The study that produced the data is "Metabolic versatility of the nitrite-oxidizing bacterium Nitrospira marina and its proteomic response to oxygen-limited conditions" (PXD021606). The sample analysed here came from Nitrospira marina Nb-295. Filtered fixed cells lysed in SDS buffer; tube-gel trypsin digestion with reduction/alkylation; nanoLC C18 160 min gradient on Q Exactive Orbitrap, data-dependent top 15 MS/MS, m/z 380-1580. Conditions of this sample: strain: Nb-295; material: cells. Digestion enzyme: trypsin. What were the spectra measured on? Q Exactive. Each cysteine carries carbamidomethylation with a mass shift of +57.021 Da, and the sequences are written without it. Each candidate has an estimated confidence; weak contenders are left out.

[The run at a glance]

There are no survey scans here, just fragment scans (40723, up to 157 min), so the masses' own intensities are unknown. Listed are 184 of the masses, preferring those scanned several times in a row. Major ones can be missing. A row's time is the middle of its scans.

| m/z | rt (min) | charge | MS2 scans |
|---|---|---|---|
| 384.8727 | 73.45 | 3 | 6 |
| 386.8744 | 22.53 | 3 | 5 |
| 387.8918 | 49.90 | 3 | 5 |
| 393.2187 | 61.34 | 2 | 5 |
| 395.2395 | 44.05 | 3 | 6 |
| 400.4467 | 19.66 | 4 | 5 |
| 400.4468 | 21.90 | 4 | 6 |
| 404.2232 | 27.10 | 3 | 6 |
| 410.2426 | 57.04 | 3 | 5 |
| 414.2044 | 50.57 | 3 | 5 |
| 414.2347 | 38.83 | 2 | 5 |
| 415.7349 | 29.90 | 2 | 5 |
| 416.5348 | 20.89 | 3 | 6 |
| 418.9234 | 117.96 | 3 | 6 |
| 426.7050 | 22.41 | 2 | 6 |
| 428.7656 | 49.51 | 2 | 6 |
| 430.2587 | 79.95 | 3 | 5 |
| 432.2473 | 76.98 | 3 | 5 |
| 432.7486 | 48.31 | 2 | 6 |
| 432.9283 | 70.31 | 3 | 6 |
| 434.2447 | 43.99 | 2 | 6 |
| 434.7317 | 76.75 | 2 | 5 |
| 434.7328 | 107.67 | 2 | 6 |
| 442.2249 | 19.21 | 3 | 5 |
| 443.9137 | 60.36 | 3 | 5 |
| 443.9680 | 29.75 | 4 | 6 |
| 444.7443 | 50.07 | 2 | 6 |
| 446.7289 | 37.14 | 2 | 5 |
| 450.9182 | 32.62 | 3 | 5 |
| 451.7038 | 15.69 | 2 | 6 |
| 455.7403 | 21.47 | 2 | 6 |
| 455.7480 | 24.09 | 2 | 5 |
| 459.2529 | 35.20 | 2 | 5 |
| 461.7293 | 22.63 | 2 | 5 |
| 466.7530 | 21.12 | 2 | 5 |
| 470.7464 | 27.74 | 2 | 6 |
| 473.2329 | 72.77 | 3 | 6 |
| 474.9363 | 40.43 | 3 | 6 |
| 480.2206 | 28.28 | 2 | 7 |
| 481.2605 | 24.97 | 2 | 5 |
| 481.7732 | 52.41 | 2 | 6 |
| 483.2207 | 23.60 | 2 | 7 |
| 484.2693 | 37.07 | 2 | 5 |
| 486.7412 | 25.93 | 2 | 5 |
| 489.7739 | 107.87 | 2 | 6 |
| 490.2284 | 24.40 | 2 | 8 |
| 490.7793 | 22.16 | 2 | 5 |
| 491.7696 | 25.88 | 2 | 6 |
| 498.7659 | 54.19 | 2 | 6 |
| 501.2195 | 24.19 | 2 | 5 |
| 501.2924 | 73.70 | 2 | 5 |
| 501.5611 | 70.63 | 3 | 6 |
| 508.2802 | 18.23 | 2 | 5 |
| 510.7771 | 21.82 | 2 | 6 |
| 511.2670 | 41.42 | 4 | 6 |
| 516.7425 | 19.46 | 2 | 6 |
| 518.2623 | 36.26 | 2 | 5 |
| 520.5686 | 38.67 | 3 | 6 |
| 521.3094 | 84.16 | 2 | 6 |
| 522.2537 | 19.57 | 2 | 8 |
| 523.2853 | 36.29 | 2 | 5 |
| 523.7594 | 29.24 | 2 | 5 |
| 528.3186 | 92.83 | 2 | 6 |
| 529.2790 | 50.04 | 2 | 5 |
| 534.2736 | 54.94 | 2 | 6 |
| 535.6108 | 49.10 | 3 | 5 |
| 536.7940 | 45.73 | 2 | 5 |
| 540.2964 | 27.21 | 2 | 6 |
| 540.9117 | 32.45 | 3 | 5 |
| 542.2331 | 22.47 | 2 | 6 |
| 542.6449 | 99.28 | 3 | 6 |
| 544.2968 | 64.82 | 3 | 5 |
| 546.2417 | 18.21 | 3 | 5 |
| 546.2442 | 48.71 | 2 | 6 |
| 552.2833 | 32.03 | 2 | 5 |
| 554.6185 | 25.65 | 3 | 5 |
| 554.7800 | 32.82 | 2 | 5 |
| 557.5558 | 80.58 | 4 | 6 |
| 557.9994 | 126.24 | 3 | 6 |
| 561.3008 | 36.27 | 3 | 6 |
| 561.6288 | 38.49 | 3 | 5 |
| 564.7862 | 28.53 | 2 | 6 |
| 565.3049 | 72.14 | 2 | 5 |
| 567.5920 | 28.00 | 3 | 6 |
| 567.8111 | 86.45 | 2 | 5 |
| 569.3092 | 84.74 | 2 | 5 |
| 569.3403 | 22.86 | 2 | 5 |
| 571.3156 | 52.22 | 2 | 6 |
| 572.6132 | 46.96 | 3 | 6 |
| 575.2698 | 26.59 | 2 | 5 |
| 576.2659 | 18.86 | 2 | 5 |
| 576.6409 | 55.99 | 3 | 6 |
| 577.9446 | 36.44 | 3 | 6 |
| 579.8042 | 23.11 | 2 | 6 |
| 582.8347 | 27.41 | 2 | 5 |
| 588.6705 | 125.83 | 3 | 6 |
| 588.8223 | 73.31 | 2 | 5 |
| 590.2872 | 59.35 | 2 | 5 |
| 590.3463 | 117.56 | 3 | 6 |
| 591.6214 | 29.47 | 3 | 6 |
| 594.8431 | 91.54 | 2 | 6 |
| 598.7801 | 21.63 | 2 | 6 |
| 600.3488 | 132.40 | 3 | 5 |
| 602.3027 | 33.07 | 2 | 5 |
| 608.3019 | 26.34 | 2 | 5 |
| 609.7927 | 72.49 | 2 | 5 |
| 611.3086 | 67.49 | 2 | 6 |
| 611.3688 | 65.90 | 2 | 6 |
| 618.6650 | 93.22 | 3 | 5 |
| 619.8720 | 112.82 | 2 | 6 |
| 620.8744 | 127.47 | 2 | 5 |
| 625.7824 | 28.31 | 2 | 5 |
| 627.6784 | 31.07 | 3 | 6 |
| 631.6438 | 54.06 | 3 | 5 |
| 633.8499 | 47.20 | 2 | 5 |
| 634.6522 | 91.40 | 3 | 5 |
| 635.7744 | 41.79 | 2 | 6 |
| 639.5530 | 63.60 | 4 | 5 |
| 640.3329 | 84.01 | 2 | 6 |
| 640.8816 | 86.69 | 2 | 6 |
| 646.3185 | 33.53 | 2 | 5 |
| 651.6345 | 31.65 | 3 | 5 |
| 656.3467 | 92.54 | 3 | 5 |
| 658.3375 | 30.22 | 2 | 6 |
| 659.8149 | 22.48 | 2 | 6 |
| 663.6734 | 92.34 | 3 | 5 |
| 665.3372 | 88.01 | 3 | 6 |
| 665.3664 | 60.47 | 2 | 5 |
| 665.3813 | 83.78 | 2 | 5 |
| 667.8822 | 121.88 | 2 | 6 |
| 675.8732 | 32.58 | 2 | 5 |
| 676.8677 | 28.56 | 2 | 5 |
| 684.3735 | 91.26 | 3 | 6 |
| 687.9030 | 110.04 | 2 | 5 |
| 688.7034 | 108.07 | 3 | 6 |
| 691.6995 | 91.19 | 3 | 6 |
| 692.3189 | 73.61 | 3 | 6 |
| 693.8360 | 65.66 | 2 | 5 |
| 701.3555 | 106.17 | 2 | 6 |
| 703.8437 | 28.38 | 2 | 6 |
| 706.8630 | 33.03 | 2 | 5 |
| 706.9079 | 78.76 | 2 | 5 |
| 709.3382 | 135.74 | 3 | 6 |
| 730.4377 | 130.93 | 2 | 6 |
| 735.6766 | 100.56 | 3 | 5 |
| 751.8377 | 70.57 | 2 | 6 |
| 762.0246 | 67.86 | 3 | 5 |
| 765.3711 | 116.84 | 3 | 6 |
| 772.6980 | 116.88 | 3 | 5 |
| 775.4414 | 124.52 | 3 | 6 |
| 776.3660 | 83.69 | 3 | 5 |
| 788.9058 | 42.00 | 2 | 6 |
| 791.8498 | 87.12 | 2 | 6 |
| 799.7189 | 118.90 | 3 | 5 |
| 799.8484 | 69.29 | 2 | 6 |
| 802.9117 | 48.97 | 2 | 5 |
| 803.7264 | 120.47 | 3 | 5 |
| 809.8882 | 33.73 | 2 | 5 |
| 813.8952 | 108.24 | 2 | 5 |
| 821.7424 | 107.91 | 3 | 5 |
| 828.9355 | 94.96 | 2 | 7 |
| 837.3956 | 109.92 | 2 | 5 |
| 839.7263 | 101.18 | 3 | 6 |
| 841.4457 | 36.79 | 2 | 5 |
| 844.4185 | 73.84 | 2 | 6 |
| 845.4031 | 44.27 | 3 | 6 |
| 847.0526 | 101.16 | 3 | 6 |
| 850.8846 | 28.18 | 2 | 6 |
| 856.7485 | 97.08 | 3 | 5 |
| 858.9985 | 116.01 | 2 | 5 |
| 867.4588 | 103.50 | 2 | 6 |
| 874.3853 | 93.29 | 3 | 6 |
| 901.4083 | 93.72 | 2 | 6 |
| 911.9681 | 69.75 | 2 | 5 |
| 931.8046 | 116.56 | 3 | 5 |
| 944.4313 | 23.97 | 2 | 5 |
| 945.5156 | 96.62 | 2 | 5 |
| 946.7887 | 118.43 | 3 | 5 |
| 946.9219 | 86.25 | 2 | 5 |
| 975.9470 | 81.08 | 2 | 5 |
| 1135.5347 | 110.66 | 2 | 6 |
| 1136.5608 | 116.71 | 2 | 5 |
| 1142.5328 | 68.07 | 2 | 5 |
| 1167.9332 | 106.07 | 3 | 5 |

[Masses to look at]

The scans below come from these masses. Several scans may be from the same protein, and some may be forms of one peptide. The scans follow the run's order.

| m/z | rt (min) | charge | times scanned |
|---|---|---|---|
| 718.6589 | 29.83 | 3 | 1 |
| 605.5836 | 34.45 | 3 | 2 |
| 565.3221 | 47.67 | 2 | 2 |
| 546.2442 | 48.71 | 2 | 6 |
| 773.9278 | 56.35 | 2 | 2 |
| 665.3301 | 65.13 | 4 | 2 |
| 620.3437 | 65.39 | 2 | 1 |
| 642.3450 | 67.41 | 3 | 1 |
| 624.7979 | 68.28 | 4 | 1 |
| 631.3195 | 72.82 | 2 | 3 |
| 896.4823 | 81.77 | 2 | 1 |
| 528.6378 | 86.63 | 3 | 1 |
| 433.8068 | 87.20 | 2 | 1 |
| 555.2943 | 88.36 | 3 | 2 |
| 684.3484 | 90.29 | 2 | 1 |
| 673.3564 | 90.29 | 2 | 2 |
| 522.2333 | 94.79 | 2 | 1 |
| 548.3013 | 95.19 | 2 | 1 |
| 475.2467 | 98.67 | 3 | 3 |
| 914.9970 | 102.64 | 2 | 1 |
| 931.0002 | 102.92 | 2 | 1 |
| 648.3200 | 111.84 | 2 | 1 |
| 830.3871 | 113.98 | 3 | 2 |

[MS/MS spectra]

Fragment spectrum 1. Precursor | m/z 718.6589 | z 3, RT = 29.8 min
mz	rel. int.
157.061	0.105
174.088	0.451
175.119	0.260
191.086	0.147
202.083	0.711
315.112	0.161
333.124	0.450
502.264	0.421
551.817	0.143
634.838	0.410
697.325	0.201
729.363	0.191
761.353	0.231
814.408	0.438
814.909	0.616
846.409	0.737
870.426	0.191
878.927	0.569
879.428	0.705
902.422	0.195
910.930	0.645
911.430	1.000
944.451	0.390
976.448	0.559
Interpreted peaks:
ion	m/z
y1 +R	175.119
y4 +PTE	502.264
y11^2	697.325
y12^2 +Q	761.353
y14^2 +GL	846.409
y15^2 +E	910.930
y16^2 +M	976.448
b2 +NS	202.083
b3 +M	333.124
y14-64^2	814.408
y15-64^2	878.927
y15-17^2	902.422
y16-64^2	944.451
b3-18	315.112
a2	174.088
y14-64^2 isotope	814.909
y15-64^2 isotope	879.428
y15^2 isotope	911.430
Assignment: NSMEGLQEM(ox)RDSEKPTER at M+1
Probability correct: 90%
Protein: Pyruvate:ferredoxin oxidoreductase, beta subunit (porB, A0A0K2G8G1, Nitrospira moscoviensis)

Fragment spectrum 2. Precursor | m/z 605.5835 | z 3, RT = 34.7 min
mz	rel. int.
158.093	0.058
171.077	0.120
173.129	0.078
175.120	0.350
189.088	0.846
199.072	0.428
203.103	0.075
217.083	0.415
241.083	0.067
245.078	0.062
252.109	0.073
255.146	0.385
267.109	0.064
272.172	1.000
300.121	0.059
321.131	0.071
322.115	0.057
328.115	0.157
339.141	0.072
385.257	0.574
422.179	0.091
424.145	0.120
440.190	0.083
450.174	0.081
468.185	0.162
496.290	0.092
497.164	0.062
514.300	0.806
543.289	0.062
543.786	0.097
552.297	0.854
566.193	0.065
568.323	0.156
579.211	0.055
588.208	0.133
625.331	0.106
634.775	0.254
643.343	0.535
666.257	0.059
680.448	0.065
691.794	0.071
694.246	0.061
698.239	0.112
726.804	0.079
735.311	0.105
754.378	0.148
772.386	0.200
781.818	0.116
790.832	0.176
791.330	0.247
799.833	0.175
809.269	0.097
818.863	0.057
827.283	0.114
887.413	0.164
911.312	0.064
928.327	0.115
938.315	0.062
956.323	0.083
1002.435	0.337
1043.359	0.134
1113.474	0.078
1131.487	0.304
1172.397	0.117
Interpreted peaks: nothing assigned
Assignment: none found

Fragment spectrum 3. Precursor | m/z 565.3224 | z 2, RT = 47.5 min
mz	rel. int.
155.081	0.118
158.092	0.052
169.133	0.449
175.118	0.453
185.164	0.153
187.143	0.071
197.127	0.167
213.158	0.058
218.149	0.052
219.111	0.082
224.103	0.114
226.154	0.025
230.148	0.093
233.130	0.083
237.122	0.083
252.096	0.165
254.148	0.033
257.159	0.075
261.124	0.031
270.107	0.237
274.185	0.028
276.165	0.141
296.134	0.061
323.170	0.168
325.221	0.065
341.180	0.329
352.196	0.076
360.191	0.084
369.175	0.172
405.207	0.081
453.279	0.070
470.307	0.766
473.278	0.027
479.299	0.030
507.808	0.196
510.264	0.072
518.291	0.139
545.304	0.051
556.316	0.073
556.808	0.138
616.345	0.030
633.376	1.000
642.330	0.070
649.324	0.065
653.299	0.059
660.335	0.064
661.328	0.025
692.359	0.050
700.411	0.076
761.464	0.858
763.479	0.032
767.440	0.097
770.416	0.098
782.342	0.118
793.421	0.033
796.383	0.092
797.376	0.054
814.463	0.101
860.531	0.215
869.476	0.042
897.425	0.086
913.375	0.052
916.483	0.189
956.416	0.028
Interpreted peaks:
ion	m/z
y1 +R	175.118
y2 +V	274.185
y4 +PV	470.307
y5 +Y	633.376
y6 +K	761.464
y7 +V	860.531
y8^2 +P	479.299
y9^2 +G	507.808
b3 +DGP	270.107
b4 +V	369.175
b6 +KY	660.335
y1-17	158.092
y2-17	257.159
y4-17	453.279
y5-17	616.345
b3-18	252.096
b6-18	642.330
a4	341.180
precursor-18^2	556.316
precursor-17^2	556.808
int(GP)	155.081
int(PV-28)	169.133
int(PV)	197.127
int(YP-28)	233.130
int(GPV)	254.148
int(YP)	261.124
int(PVK)	325.221
int(YPV)	360.191
Assignment: DGPVKYPVVR
Probability correct: 99%
Protein: Plastocyanin-like domain-containing protein (NITMOv2_3987, A0A0K2GHG1, Nitrospira moscoviensis)

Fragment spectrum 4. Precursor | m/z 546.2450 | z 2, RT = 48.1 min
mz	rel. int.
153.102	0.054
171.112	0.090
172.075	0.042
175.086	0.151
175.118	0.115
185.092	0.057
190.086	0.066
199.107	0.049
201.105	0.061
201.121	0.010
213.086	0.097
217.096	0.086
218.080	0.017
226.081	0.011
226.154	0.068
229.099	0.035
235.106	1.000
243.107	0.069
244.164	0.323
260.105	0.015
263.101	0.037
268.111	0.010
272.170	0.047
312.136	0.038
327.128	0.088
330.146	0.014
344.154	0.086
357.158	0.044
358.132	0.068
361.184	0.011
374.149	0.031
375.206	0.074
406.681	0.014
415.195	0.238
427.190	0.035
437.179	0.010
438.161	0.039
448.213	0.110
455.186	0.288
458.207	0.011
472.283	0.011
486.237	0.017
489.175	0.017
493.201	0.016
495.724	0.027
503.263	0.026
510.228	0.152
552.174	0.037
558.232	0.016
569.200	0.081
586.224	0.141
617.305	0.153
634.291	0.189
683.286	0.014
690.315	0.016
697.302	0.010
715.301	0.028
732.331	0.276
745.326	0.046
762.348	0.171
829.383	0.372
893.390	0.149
Interpreted peaks:
ion	m/z
y1 +R	175.118
y3 +AD	361.184
y4 +S	448.213
y5 +W	634.291
y6 +Q	762.348
y7 +M	893.390
y8^2 +P	495.724
b2 +TP	199.107
b3 +M	330.146
b4 +Q	458.207
y3-17	344.154
y6-17	745.326
b3-18	312.136
a2	171.112
Assignment: TPMQWSADR
Probability correct: 90%
Protein: maltose alpha-D-glucosyltransferase (treS, A0A0K2GH45, Nitrospira moscoviensis)

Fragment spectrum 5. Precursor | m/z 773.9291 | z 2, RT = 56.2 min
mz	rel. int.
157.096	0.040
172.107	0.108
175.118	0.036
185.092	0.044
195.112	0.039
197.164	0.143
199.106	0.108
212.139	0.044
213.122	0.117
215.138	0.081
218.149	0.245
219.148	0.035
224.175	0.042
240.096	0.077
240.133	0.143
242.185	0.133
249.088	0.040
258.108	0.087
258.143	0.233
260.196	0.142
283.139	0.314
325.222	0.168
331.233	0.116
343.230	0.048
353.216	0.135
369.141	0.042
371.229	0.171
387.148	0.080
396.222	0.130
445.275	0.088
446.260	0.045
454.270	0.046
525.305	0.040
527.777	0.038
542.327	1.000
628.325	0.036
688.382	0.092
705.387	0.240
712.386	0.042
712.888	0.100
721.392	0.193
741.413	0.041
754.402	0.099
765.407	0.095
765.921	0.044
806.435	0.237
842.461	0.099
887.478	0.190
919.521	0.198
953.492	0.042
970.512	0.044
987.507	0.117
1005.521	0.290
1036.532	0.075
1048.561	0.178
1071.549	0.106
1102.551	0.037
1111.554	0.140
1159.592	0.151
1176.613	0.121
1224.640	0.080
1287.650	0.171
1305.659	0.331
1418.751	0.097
Interpreted peaks:
ion	m/z
y2 +IK	260.196
y4 +GQ	445.275
y5 +P	542.327
y6 +Y	705.387
y7 +T	806.435
y8 +L	919.521
y9 +E	1048.561
y10 +Q	1176.613
y11 +E	1305.659
y12 +I	1418.751
b2 +KI	242.185
b3 +E	371.229
b5 +QE	628.325
b6 +L	741.413
b7 +T	842.461
b8 +Y	1005.521
b10 +PG	1159.592
b11 +Q	1287.650
y5-17	525.305
b2-18	224.175
b3-18	353.216
b8-18	987.507
a3	343.230
precursor-17^2	765.407
int(LT)	215.138
int(EQ-18)	240.096
int(EQ)	258.108
int(PGQ)	283.139
int(EQE-18)	369.141
int(EQE)	387.148
int(PGQI)	396.222
Assignment: KIEQELTYPGQIK
Probability correct: 99%
Protein: Ribonuclease Y (rny, A0ABM8RJZ5, Nitrospira defluvii)

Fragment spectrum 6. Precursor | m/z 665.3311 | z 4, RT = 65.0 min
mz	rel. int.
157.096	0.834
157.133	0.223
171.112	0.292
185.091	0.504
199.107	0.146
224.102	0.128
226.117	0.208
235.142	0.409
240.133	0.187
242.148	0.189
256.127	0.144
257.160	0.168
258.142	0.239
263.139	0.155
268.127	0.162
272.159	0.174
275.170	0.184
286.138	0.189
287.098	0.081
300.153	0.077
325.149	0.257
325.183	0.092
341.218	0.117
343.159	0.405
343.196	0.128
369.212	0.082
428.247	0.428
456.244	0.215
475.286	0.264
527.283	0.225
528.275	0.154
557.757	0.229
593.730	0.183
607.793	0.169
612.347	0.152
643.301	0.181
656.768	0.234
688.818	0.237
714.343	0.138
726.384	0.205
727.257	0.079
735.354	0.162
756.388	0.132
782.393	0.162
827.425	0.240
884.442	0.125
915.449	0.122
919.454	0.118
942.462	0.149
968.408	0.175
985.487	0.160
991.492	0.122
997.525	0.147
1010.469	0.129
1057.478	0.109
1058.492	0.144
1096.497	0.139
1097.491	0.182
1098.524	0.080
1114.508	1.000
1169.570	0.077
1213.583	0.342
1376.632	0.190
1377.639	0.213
Interpreted peaks:
ion	m/z
y2 +QK	275.170
y4 +SI	475.286
y5 +H	612.347
y6 +N	726.384
y8 +TD	942.462
y9 +D	1057.478
b2 +SP	185.091
b3 +T	286.138
b4 +G	343.159
b5 +I	456.244
b6 +A	527.283
y2-18	257.160
b3-18	268.127
b4-18	325.149
a2	157.096
a3	258.142
a5	428.247
int(GIA)	242.148
int(PTG)	256.127
int(TGI)	272.159
int(DGN)	287.098
int(GIAV)	341.218
int(VDK)	343.196
int(PTGI)	369.212
Assignment: SPTGIAVDKDGNIYVADTDNHSIQK
Probability correct: 90%
Protein: Putative NHL repeat protein (NIDE1420, B3U4K9, Nitrospira defluvii)

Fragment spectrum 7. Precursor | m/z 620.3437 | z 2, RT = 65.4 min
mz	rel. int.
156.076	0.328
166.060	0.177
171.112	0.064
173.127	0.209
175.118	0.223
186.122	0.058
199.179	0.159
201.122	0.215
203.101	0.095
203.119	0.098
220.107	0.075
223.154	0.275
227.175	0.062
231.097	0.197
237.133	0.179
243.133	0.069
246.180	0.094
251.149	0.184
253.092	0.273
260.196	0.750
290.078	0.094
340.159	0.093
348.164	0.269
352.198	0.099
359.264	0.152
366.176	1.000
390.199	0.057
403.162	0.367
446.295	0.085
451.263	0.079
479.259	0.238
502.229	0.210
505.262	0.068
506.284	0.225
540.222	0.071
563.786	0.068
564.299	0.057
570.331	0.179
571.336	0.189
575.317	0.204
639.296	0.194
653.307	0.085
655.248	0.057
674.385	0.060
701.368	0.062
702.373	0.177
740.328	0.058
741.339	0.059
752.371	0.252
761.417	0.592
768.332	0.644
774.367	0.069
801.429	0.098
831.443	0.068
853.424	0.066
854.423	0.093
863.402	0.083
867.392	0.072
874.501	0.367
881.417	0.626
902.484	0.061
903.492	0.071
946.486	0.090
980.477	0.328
Interpreted peaks:
ion	m/z
y2 +LK	260.196
y3 +V	359.264
y6 +CEI	761.417
y7 +I	874.501
y8^2 +H	506.284
b3 +LDH	366.176
b4 +I	479.259
b5 +C	639.296
b6 +E	768.332
b7 +I	881.417
b8 +V	980.477
b3-18	348.164
b7-18	863.402
a2	201.122
a4	451.263
a7	853.424
int(HI-28)	223.154
int(EI)	243.133
int(HI)	251.149
int(DH)	253.092
int(CE)	290.078
int(ICE)	403.162
int(CEIV)	502.229
int(HICE)	540.222
Assignment: LDHICEIVLK
Probability correct: 99%
Protein: Putative Aldolase, class II (NIDE0966, D8PBW9, Nitrospira defluvii)

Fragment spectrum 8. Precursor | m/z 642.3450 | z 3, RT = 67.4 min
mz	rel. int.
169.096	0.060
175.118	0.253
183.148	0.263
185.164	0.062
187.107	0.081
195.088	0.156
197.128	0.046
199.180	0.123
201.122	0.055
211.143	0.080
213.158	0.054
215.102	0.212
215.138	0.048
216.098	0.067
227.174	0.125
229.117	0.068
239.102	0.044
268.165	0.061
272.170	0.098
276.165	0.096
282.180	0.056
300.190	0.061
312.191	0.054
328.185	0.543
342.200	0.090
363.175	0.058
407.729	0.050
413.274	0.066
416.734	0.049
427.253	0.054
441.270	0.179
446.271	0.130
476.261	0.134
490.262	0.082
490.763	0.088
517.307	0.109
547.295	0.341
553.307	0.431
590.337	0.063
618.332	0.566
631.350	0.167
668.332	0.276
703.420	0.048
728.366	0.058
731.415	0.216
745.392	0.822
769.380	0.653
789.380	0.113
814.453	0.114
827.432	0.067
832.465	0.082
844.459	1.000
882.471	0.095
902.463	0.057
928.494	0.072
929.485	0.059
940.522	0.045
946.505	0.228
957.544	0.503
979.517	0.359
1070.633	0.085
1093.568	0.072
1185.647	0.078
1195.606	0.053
Interpreted peaks:
ion	m/z
y1 +R	175.118
y5	517.307
y8 +PFA	832.465
y8^2	416.734
y9 +N	946.505
y16^3	547.295
b7	769.380
b8 +L	882.471
b9 +P	979.517
b9^2	490.262
b10 +N	1093.568
y8-18	814.453
y8-18^2	407.729
y9-18	928.494
y9-17	929.485
b9^2 isotope	490.763
Assignment: REGEPLSLPNPFATAGLR
Probability correct: 75%
Next best: anything else - 25%
Protein: Pilus assembly protein TadC (tadC, D8PF20, Nitrospira defluvii), if the peptide is right

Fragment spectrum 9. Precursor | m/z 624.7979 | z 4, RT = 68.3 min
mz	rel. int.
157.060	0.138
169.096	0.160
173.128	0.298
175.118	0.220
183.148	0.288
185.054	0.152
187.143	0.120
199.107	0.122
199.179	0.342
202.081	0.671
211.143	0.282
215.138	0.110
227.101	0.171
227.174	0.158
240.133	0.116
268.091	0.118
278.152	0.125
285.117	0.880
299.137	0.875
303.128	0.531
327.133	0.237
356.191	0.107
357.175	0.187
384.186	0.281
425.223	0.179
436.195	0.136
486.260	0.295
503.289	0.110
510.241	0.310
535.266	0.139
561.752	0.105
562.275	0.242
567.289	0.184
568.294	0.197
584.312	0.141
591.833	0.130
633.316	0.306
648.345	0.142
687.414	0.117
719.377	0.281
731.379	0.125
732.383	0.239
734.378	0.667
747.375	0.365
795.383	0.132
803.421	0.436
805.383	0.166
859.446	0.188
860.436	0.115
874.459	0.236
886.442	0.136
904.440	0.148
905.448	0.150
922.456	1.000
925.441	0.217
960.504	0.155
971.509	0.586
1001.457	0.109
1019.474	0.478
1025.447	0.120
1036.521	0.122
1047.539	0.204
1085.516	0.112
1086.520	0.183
Interpreted peaks:
ion	m/z
y2 +MK	278.152
y4 +AW	535.266
y5 +I	648.345
y6 +A	719.377
y8-17	886.442
b3-18	327.133
Assignment: QSEERFREFMDHSPAIAWMK at M+1
Probability correct: 35%
Next best: anything else - 65%
Protein: histidine kinase (NSPZN2_100034, A0ABM8QZL2, Nitrospira defluvii), if the peptide is right

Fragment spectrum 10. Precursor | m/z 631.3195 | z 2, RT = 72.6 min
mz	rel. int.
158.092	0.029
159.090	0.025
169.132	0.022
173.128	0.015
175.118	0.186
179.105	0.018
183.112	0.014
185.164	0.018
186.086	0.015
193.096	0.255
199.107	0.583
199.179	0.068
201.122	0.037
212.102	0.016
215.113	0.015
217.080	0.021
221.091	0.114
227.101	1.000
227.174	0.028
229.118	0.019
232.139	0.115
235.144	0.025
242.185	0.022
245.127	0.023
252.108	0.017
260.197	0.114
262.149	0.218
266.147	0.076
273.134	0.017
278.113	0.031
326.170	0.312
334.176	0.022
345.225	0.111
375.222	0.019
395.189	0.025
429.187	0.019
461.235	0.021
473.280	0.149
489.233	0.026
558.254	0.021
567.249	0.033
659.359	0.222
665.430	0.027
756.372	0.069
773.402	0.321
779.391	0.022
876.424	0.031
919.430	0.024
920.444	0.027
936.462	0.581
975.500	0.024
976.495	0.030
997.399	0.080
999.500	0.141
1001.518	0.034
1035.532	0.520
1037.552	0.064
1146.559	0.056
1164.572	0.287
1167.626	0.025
Interpreted peaks:
ion	m/z
y1 +R	175.118
y2 +G	232.139
y3 +L	345.225
y4 +Q	473.280
y5 +W	659.359
y6 +N	773.402
y7 +Y	936.462
y8 +V	1035.532
y9 +E	1164.572
b2 +PE	227.101
b3 +V	326.170
b4 +Y	489.233
y1-17	158.092
y2-17	215.113
y6-17	756.372
y7-17	919.430
y9-18	1146.559
a2	199.107
a4	461.235
int(EV-28)	201.122
int(EV)	229.118
int(YN)	278.113
int(NWQ)	429.187
Imm-W	159.090
Assignment: PEVYNWQLGR
Probability correct: 99%
Protein: Putative Nitrite oxidoreductase, beta subunit (NITMOv2_4027, A0A0K2GHK9, Nitrospira moscoviensis)

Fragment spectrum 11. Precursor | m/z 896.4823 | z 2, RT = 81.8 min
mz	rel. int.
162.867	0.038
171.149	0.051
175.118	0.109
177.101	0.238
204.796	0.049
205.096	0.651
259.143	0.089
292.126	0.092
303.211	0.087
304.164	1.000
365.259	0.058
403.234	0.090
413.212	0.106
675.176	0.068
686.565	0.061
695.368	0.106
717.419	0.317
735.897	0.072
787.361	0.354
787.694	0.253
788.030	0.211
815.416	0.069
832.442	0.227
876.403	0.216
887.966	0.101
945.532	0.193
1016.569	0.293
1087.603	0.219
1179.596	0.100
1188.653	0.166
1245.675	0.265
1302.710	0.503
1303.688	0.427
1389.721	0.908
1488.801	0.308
Interpreted peaks:
ion	m/z
y2 +RK	303.211
y6	717.419
y7 +D	832.442
y8 +L	945.532
y9 +A	1016.569
y10 +A	1087.603
y11 +T	1188.653
y12 +G	1245.675
y13 +G	1302.710
y14 +S	1389.721
y14^2	695.368
y15 +V	1488.801
b2 +GF	205.096
b3 +V	304.164
b4 +V	403.234
y7-17	815.416
y15-18^2	735.897
a2	177.101
precursor-17^2	887.966
Assignment: GFVVSGGTAALDSVVERK
Probability correct: 99%
Protein: 2-oxoglutarate:ferredoxin oxidoreductase, gamma subunit (forC, A0A0K2G856, Nitrospira moscoviensis)

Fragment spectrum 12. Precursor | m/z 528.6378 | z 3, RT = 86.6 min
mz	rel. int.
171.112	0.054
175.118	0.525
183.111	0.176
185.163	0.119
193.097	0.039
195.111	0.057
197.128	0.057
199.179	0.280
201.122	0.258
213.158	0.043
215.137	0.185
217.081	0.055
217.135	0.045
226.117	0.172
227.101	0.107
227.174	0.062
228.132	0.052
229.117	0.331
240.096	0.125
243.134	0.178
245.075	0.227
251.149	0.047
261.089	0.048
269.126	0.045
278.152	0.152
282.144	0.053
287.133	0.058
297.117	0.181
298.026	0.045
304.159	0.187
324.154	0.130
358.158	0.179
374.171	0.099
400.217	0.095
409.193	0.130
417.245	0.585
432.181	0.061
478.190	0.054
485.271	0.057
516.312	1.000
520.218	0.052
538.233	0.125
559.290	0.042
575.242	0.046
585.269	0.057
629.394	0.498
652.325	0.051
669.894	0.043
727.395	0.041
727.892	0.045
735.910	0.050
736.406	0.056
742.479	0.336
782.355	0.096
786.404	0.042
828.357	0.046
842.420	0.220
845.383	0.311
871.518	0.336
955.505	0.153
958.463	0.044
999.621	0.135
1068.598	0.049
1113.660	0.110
Interpreted peaks:
ion	m/z
y1 +R	175.118
y5	629.394
y6 +L	742.479
y7 +E	871.518
y8 +K	999.621
y12^2	735.910
b2 +LD	229.117
b7	842.420
b8 +L	955.505
y12-17^2	727.395
a2	201.122
int(ELD)	358.158
int(DIQK)	485.271
y12-17^2 isotope	727.892
y12^2 isotope	736.406
Assignment: LDDIQKELDLLLR
Probability correct: 90%
Next best: LDDIQKELLDLLR - 10%
Protein: Uncharacterized protein (NIDE1287, D8PCT1, Nitrospira defluvii)

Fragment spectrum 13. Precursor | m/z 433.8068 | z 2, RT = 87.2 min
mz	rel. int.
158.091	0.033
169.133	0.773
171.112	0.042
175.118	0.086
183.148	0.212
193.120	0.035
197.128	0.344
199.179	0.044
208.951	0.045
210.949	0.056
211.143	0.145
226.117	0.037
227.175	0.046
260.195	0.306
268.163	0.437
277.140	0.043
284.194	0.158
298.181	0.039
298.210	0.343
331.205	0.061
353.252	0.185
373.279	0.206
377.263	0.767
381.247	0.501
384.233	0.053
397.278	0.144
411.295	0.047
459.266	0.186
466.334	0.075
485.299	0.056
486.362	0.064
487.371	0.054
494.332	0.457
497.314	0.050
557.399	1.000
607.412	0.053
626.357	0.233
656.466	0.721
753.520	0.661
Interpreted peaks:
ion	m/z
y2 +IK	260.195
y3 +L	373.279
y4 +L	486.362
y5 +A	557.399
y6 +V	656.466
y7 +P	753.520
y7^2	377.263
b2 +IP	211.143
b4 +VA	381.247
b5 +L	494.332
b6 +L	607.412
a2	183.148
a4	353.252
a5	466.334
int(PV-28)	169.133
int(VA)	171.112
int(PV)	197.128
int(LL-28)	199.179
int(LL)	227.175
int(PVA)	268.163
int(VAL)	284.194
int(ALL)	298.210
int(VALL)	397.278
int(ALLI)	411.295
Assignment: IPVALLIK
Probability correct: 99%
Protein: Sulfopyruvate decarboxylase, alpha subunit (comD, D8PB91, Nitrospira defluvii)

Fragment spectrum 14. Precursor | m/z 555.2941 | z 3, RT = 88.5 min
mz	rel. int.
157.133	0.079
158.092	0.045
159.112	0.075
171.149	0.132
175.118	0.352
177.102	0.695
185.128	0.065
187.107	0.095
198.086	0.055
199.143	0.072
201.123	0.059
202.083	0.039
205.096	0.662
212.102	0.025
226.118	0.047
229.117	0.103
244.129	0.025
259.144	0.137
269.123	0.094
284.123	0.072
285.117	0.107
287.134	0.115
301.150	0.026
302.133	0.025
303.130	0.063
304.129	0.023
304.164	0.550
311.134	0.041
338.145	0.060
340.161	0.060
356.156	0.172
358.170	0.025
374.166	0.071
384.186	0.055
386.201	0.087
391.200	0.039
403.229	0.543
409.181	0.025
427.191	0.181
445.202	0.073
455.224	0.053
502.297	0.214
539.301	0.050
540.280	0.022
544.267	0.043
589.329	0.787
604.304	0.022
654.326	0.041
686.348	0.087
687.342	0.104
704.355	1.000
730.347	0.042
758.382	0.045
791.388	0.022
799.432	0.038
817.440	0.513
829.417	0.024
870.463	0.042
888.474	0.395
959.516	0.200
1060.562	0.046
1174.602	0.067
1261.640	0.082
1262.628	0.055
Against scan 11, this peptide measures about 128.09 Da lighter. The peaks in common include that scan's b2, b3 and b4. Shifted by that mass: that scan's y2 to 175.118 (y1 here), y6 to 589.329 (y5 here), y7 to 704.355 (y6 here), y8 to 817.440 (y7 here), y9 to 888.474 (y8 here).
Interpreted peaks:
ion	m/z
y1 +R	175.118
y4 +VVE	502.297
y5 +S	589.329
y6 +D	704.355
y7 +L	817.440
y8 +A	888.474
y9 +A	959.516
y10 +T	1060.562
y12 +GG	1174.602
b2 +GF	205.096
b3 +V	304.164
b4 +V	403.229
b7 +SGG	604.304
b14	1261.640
y1-17	158.092
y2-17	287.134
y3-17	386.201
y6-18	686.348
y7-18	799.432
y8-18	870.463
b8-18	687.342
b9-18	758.382
b10-18	829.417
a2	177.102
int(AL-28)	157.133
int(VS-28)	159.112
int(VV-28)	171.149
int(AL)	185.128
int(VS)	187.107
int(VV)	199.143
int(LD-28)	201.123
int(SGG)	202.083
int(VSG-18)	226.118
int(LD)	229.117
int(VSG)	244.129
int(DSV-18)	284.123
int(VSGG)	301.150
int(DSV)	302.133
int(SGGT)	303.130
Assignment: GFVVSGGTAALDSVVER
Probability correct: 99%
Protein: 2-oxoglutarate:ferredoxin oxidoreductase, gamma subunit (forC, A0A0K2G856, Nitrospira moscoviensis)

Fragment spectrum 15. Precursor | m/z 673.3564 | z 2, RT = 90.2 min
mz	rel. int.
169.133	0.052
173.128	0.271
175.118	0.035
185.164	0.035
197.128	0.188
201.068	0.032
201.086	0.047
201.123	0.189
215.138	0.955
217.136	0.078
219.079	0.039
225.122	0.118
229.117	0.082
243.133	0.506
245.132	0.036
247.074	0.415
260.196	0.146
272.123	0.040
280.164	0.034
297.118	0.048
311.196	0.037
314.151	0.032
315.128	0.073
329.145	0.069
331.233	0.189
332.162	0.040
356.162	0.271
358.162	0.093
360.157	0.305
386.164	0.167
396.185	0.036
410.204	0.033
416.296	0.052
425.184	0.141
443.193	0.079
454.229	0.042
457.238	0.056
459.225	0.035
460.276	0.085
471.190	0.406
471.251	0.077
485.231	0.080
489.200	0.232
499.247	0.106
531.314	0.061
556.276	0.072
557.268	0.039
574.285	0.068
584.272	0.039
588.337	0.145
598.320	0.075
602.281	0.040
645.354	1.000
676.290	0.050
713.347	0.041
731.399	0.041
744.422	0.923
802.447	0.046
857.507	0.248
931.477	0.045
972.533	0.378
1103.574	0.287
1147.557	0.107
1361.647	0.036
Interpreted peaks:
ion	m/z
y2 +LK	260.196
y3 +A	331.233
y4 +E	460.276
y5 +A	531.314
y6 +G	588.337
y7 +G	645.354
y8 +V	744.422
y9 +I	857.507
y10 +D	972.533
y11 +M	1103.574
b2 +EL	243.133
b4 +MD	489.200
b5 +I	602.281
b2-18	225.122
b3-18	356.162
b4-18	471.190
b5-18	584.272
a2	215.138
a5	574.285
int(AE)	201.086
int(DI-28)	201.123
int(LM-28)	217.136
int(MD-28)	219.079
int(DI)	229.117
int(LM)	245.132
int(MD)	247.074
int(AEA)	272.123
int(GGAE)	315.128
int(GAEA)	329.145
int(LMD)	360.157
int(MDIV)	459.225
Assignment: ELMDIVGGAEALK
Probability correct: 99%
Protein: ATP synthase gamma chain (atpG, A0A0K2G6Y5, Nitrospira moscoviensis)

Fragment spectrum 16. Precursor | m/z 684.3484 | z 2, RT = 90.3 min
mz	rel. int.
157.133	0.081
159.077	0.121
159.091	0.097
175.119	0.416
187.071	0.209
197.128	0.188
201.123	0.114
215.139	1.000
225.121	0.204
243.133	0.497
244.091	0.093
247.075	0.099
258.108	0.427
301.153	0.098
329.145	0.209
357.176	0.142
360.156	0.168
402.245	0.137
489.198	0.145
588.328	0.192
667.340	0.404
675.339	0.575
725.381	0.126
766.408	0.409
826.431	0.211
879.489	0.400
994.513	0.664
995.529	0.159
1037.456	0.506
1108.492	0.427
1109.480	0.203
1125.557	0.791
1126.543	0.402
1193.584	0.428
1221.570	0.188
Relative to scan 15, the neutral mass is about 21.98 Da heavier. Recurring here: that scan's b2 and b4. Moved by the same mass: scan 15's y7 to 667.340, y8 to 766.408, y9 to 879.489, y10 to 994.513, y11 to 1125.557.
Interpreted peaks:
ion	m/z
y7	667.340
y8 +V	766.408
y9 +I	879.489
y10 +D	994.513
y11 +M	1125.557
b2 +EL	243.133
b4 +MD	489.198
b10	1037.456
b11 +A	1108.492
b12 +L	1221.570
b2-18	225.121
a2	215.139
a12	1193.584
precursor-18^2	675.339
int(MD)	247.075
int(LMD)	360.156
Assignment: ELMDIVGGAEALK and a sodium ion in place of a proton (+21.982 Da), position not fixed by the fragments
Probability correct: 90%
Protein: ATP synthase gamma chain (atpG, A0A0K2G6Y5, Nitrospira moscoviensis)

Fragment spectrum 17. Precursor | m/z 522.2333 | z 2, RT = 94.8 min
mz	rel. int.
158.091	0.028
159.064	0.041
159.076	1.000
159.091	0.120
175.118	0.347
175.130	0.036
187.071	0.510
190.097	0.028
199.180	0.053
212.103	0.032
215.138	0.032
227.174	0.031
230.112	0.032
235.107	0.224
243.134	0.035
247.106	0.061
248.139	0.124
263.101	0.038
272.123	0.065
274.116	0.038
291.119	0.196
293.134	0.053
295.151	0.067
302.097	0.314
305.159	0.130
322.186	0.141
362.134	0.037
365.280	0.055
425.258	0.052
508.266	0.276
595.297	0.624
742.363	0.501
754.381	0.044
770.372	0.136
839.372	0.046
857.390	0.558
Interpreted peaks:
ion	m/z
y1 +R	175.118
y2 +F	322.186
y3 +W	508.266
y4 +S	595.297
y5 +F	742.363
y6 +D	857.390
b2 +DA	187.071
b3 +D	302.097
y1-17	158.091
y2-17	305.159
a2	159.076
int(FS)	235.107
int(DF)	263.101
int(SW)	274.116
Imm-W	159.091
Assignment: DADFSWFR
Probability correct: 99%
Protein: Uncharacterized protein (NITMOv2_1485, A0A0K2GBG2, Nitrospira moscoviensis)

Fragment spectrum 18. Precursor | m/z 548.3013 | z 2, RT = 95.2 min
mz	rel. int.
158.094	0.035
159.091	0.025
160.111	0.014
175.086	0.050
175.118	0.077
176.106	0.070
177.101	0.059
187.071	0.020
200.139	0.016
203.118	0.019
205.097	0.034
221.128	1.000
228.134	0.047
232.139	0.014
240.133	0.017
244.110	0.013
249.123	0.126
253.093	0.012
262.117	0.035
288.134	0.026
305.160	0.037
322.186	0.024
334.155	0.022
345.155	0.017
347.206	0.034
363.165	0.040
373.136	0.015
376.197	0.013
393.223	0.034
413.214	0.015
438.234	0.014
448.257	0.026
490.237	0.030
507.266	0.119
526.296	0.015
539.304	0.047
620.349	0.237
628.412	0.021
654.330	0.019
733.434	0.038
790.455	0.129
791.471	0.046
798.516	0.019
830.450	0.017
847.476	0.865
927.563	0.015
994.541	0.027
Interpreted peaks: nothing assigned
Assignment: none found

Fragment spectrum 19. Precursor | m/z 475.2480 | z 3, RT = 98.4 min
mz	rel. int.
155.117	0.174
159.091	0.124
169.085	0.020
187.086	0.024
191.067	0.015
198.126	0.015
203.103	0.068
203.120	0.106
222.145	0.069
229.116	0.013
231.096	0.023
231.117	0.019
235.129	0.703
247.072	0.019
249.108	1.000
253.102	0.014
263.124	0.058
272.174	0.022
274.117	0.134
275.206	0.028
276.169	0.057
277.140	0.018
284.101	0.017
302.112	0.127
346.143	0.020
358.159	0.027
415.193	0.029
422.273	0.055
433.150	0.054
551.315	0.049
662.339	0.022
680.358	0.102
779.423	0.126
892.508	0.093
Interpreted peaks:
ion	m/z
y2 +KK	275.206
y3 +F	422.273
y4 +E	551.315
y5 +E	680.358
y6 +V	779.423
y7 +L	892.508
b2 +VM	231.117
b3 +D	346.143
y5-18	662.339
a2	203.120
int(VEE)	358.159
int(DWL)	415.193
int(MDW)	433.150
Imm-W	159.091
Assignment: VMDWLVEEFKK
Probability correct: 99%
Protein: a variant or close relative of Chaperone protein DnaK (dnaK, A0A0K2GDF1, Nitrospira moscoviensis)

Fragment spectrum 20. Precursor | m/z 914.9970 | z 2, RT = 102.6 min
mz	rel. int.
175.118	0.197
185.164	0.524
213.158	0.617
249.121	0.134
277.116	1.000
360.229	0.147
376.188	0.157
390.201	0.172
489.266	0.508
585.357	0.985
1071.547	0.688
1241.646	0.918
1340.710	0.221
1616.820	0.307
Interpreted peaks:
ion	m/z
y5	585.357
y9	1071.547
y11 +GL	1241.646
y12 +V	1340.710
y14 +FE	1616.820
b2 +VI	213.158
b3 +F	360.229
b4 +E	489.266
a2	185.164
int(FE-28)	249.121
int(FE)	277.116
int(IFE)	390.201
Assignment: VIFEVGLSDFHPELVK
Probability correct: 90%
Protein: Ribonuclease Y (rny, A0ABM8RJZ5, Nitrospira defluvii)

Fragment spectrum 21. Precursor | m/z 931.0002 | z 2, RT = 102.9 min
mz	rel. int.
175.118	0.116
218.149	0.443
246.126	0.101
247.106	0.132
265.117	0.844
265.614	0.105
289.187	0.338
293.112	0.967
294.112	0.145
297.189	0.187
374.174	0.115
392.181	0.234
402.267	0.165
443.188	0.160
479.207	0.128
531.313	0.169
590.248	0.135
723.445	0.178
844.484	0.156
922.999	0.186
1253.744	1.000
Interpreted peaks:
ion	m/z
y2 +AK	218.149
y3 +A	289.187
y4 +L	402.267
y5 +E	531.313
y12	1253.744
b2 +EY	293.112
b3 +V	392.181
b4 +S	479.207
b3-18	374.174
b5-18	590.248
a2	265.117
int(PAK)	297.189
Assignment: EYVSEPAKQ(deam)LLAELAAK
Probability correct: 85%
Next best: anything else - 15%
Protein: Pyruvate:ferredoxin oxidoreductase, beta subunit (porB, A0A0K2G8G1, Nitrospira moscoviensis)

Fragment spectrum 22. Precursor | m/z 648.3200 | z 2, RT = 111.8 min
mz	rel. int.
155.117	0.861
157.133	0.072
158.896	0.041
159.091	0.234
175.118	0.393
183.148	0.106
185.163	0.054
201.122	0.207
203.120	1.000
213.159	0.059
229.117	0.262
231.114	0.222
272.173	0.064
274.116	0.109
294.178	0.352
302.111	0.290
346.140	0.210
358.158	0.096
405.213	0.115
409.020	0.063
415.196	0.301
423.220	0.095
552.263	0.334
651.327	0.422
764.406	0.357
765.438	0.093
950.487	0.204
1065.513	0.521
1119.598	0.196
Against scan 19, the neutral mass is about 128.10 Da lighter. Shared peaks include that scan's b2 and b3. Shifted by that mass: scan 19's y3 to 294.178 (y2 here), y4 to 423.220 (y3 here), y5 to 552.263 (y4 here), y6 to 651.327 (y5 here), y7 to 764.406 (y6 here).
Interpreted peaks:
ion	m/z
y2 +FK	294.178
y3 +E	423.220
y4 +E	552.263
y5 +V	651.327
y6 +L	764.406
y7 +W	950.487
y8 +D	1065.513
b2 +VM	231.114
b3 +D	346.140
y3-18	405.213
a2	203.120
int(LV-28)	185.163
int(VE-28)	201.122
int(LV)	213.159
int(VE)	229.117
int(DW-28)	274.116
int(DW)	302.111
int(VEE)	358.158
int(DWL)	415.196
Imm-W	159.091
Assignment: VMDWLVEEFK
Probability correct: 99%
Protein: a variant or close relative of Chaperone protein DnaK (dnaK, A0A0K2GDF1, Nitrospira moscoviensis)

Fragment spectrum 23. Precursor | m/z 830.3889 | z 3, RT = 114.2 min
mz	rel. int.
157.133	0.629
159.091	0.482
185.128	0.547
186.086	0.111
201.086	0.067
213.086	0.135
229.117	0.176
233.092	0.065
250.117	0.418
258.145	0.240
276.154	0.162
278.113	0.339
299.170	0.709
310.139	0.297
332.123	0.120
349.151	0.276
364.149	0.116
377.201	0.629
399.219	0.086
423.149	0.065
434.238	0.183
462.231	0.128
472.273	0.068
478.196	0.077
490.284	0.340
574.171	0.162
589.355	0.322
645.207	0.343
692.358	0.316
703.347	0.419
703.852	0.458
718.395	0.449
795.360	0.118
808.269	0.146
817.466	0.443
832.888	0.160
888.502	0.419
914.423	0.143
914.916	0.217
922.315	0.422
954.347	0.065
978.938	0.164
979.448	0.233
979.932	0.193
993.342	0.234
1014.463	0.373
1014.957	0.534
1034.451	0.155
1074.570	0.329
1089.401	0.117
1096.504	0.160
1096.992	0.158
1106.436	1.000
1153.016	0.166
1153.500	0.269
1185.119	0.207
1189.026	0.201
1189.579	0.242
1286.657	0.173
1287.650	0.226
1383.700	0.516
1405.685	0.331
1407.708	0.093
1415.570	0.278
Interpreted peaks:
ion	m/z
y2 +EK	276.154
y3 +T	377.201
y4 +L	490.284
y5 +V	589.355
y6 +E	718.395
y7 +V	817.466
y8 +A	888.502
y9 +W	1074.570
y11 +PD	1286.657
y12 +P	1383.700
y12^2	692.358
y15^2 +SGD(na)	832.888
y16^2 +Y	914.423
y17^2 +E	978.938
y18^2 +A	1014.463
y20^2 +NY	1153.016
b2 +LA	185.128
b3 +N	299.170
b4 +Y	462.231
b10	1106.436
b13 +PPD	1415.570
y2-18	258.145
y4-18	472.273
b10-17	1089.401
a2	157.133
a4	434.238
int(AN)	186.086
int(AE)	201.086
int(PD)	213.086
int(VE)	229.117
int(NY-28)	250.117
int(NY)	278.113
int(PPD)	310.139
int(D(na)PP)	332.123
int(ANY)	349.151
int(YAE)	364.149
int(AVEV)	399.219
Imm-W	159.091
y16^2 isotope	914.916
y18^2 isotope	1014.957
y11 isotope	1287.650
Assignment: LANYAEYSGDPPDWAVEVLTEK + a sodium ion in place of a proton (+21.982 Da) (site open)
Probability correct: 90%
Protein: ATP-citrate lyase, beta subunit (aclB, A0A0K2G827, Nitrospira moscoviensis)

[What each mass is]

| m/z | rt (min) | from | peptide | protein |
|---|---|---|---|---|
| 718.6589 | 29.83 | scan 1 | NSMEGLQEM(ox)RDSEKPTER at M+1 | porB |
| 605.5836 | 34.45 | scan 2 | unknown | - |
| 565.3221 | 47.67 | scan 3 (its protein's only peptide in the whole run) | DGPVKYPVVR | Plastocyanin-like domain-containing protein (A0A0K2GHG1) (rests on one peptide) |
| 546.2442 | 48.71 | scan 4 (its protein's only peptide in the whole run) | TPMQWSADR | treS (rests on one peptide) |
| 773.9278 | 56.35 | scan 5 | KIEQELTYPGQIK | rny |
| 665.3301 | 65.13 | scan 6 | SPTGIAVDKDGNIYVADTDNHSIQK | Putative NHL repeat protein (B3U4K9) |
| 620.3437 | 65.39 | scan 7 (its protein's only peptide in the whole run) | LDHICEIVLK | Putative Aldolase, class II (D8PBW9) (rests on one peptide) |
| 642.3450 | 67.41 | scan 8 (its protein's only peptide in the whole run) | REGEPLSLPNPFATAGLR (uncertain) | tadC, if the peptide is right (rests on one peptide) |
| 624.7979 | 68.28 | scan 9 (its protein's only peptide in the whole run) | QSEERFREFMDHSPAIAWMK at M+1 (only a guess) | histidine kinase (A0ABM8QZL2), if the peptide is right (rests on one peptide) |
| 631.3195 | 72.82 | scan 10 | PEVYNWQLGR | Putative Nitrite oxidoreductase, beta subunit (A0A0K2GHK9) |
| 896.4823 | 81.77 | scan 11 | GFVVSGGTAALDSVVERK | forC |
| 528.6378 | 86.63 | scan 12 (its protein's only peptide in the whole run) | LDDIQKELDLLLR | Uncharacterized protein (D8PCT1) (rests on one peptide) |
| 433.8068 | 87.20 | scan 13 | IPVALLIK | comD |
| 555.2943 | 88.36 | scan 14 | GFVVSGGTAALDSVVER | forC |
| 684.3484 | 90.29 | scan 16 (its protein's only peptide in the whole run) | ELMDIVGGAEALK with a sodium ion in place of a proton (+21.982 Da); the site is not settled | atpG (rests on one peptide) |
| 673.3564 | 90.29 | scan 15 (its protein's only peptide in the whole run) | ELMDIVGGAEALK | atpG (rests on one peptide) |
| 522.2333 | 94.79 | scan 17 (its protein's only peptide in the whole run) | DADFSWFR | Uncharacterized protein (A0A0K2GBG2) (rests on one peptide) |
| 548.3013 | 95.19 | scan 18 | unknown | - |
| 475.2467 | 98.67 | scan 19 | VMDWLVEEFKK | a variant or close relative of dnaK |
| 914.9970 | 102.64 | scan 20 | VIFEVGLSDFHPELVK | rny |
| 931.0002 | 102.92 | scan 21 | EYVSEPAKQ(deam)LLAELAAK | porB |
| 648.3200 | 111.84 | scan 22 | VMDWLVEEFK | a variant or close relative of dnaK |
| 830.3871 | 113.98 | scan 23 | LANYAEYSGDPPDWAVEVLTEK + a sodium ion in place of a proton (+21.982 Da) (site open) | aclB |

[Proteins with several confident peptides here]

- Scans 1 and 21: 2 peptides of Pyruvate:ferredoxin oxidoreductase, beta subunit (porB, A0A0K2G8G1, Nitrospira moscoviensis). These scans cover residues 247-264 and 269-285 of its 302 residues.
- Scans 5 and 20: 2 peptides of Ribonuclease Y (rny, A0ABM8RJZ5, Nitrospira defluvii). These scans cover residues 311-326 and 499-511 of its 525 residues.
- Scans 11 and 14: 2 peptides of 2-oxoglutarate:ferredoxin oxidoreductase, gamma subunit (forC, A0A0K2G856, Nitrospira moscoviensis). These scans cover residues 177-194 of its 239 residues.
- Scans 19 and 22: 2 peptides of Chaperone protein DnaK (dnaK, A0A0K2GDF1, Nitrospira moscoviensis) or of its close relatives.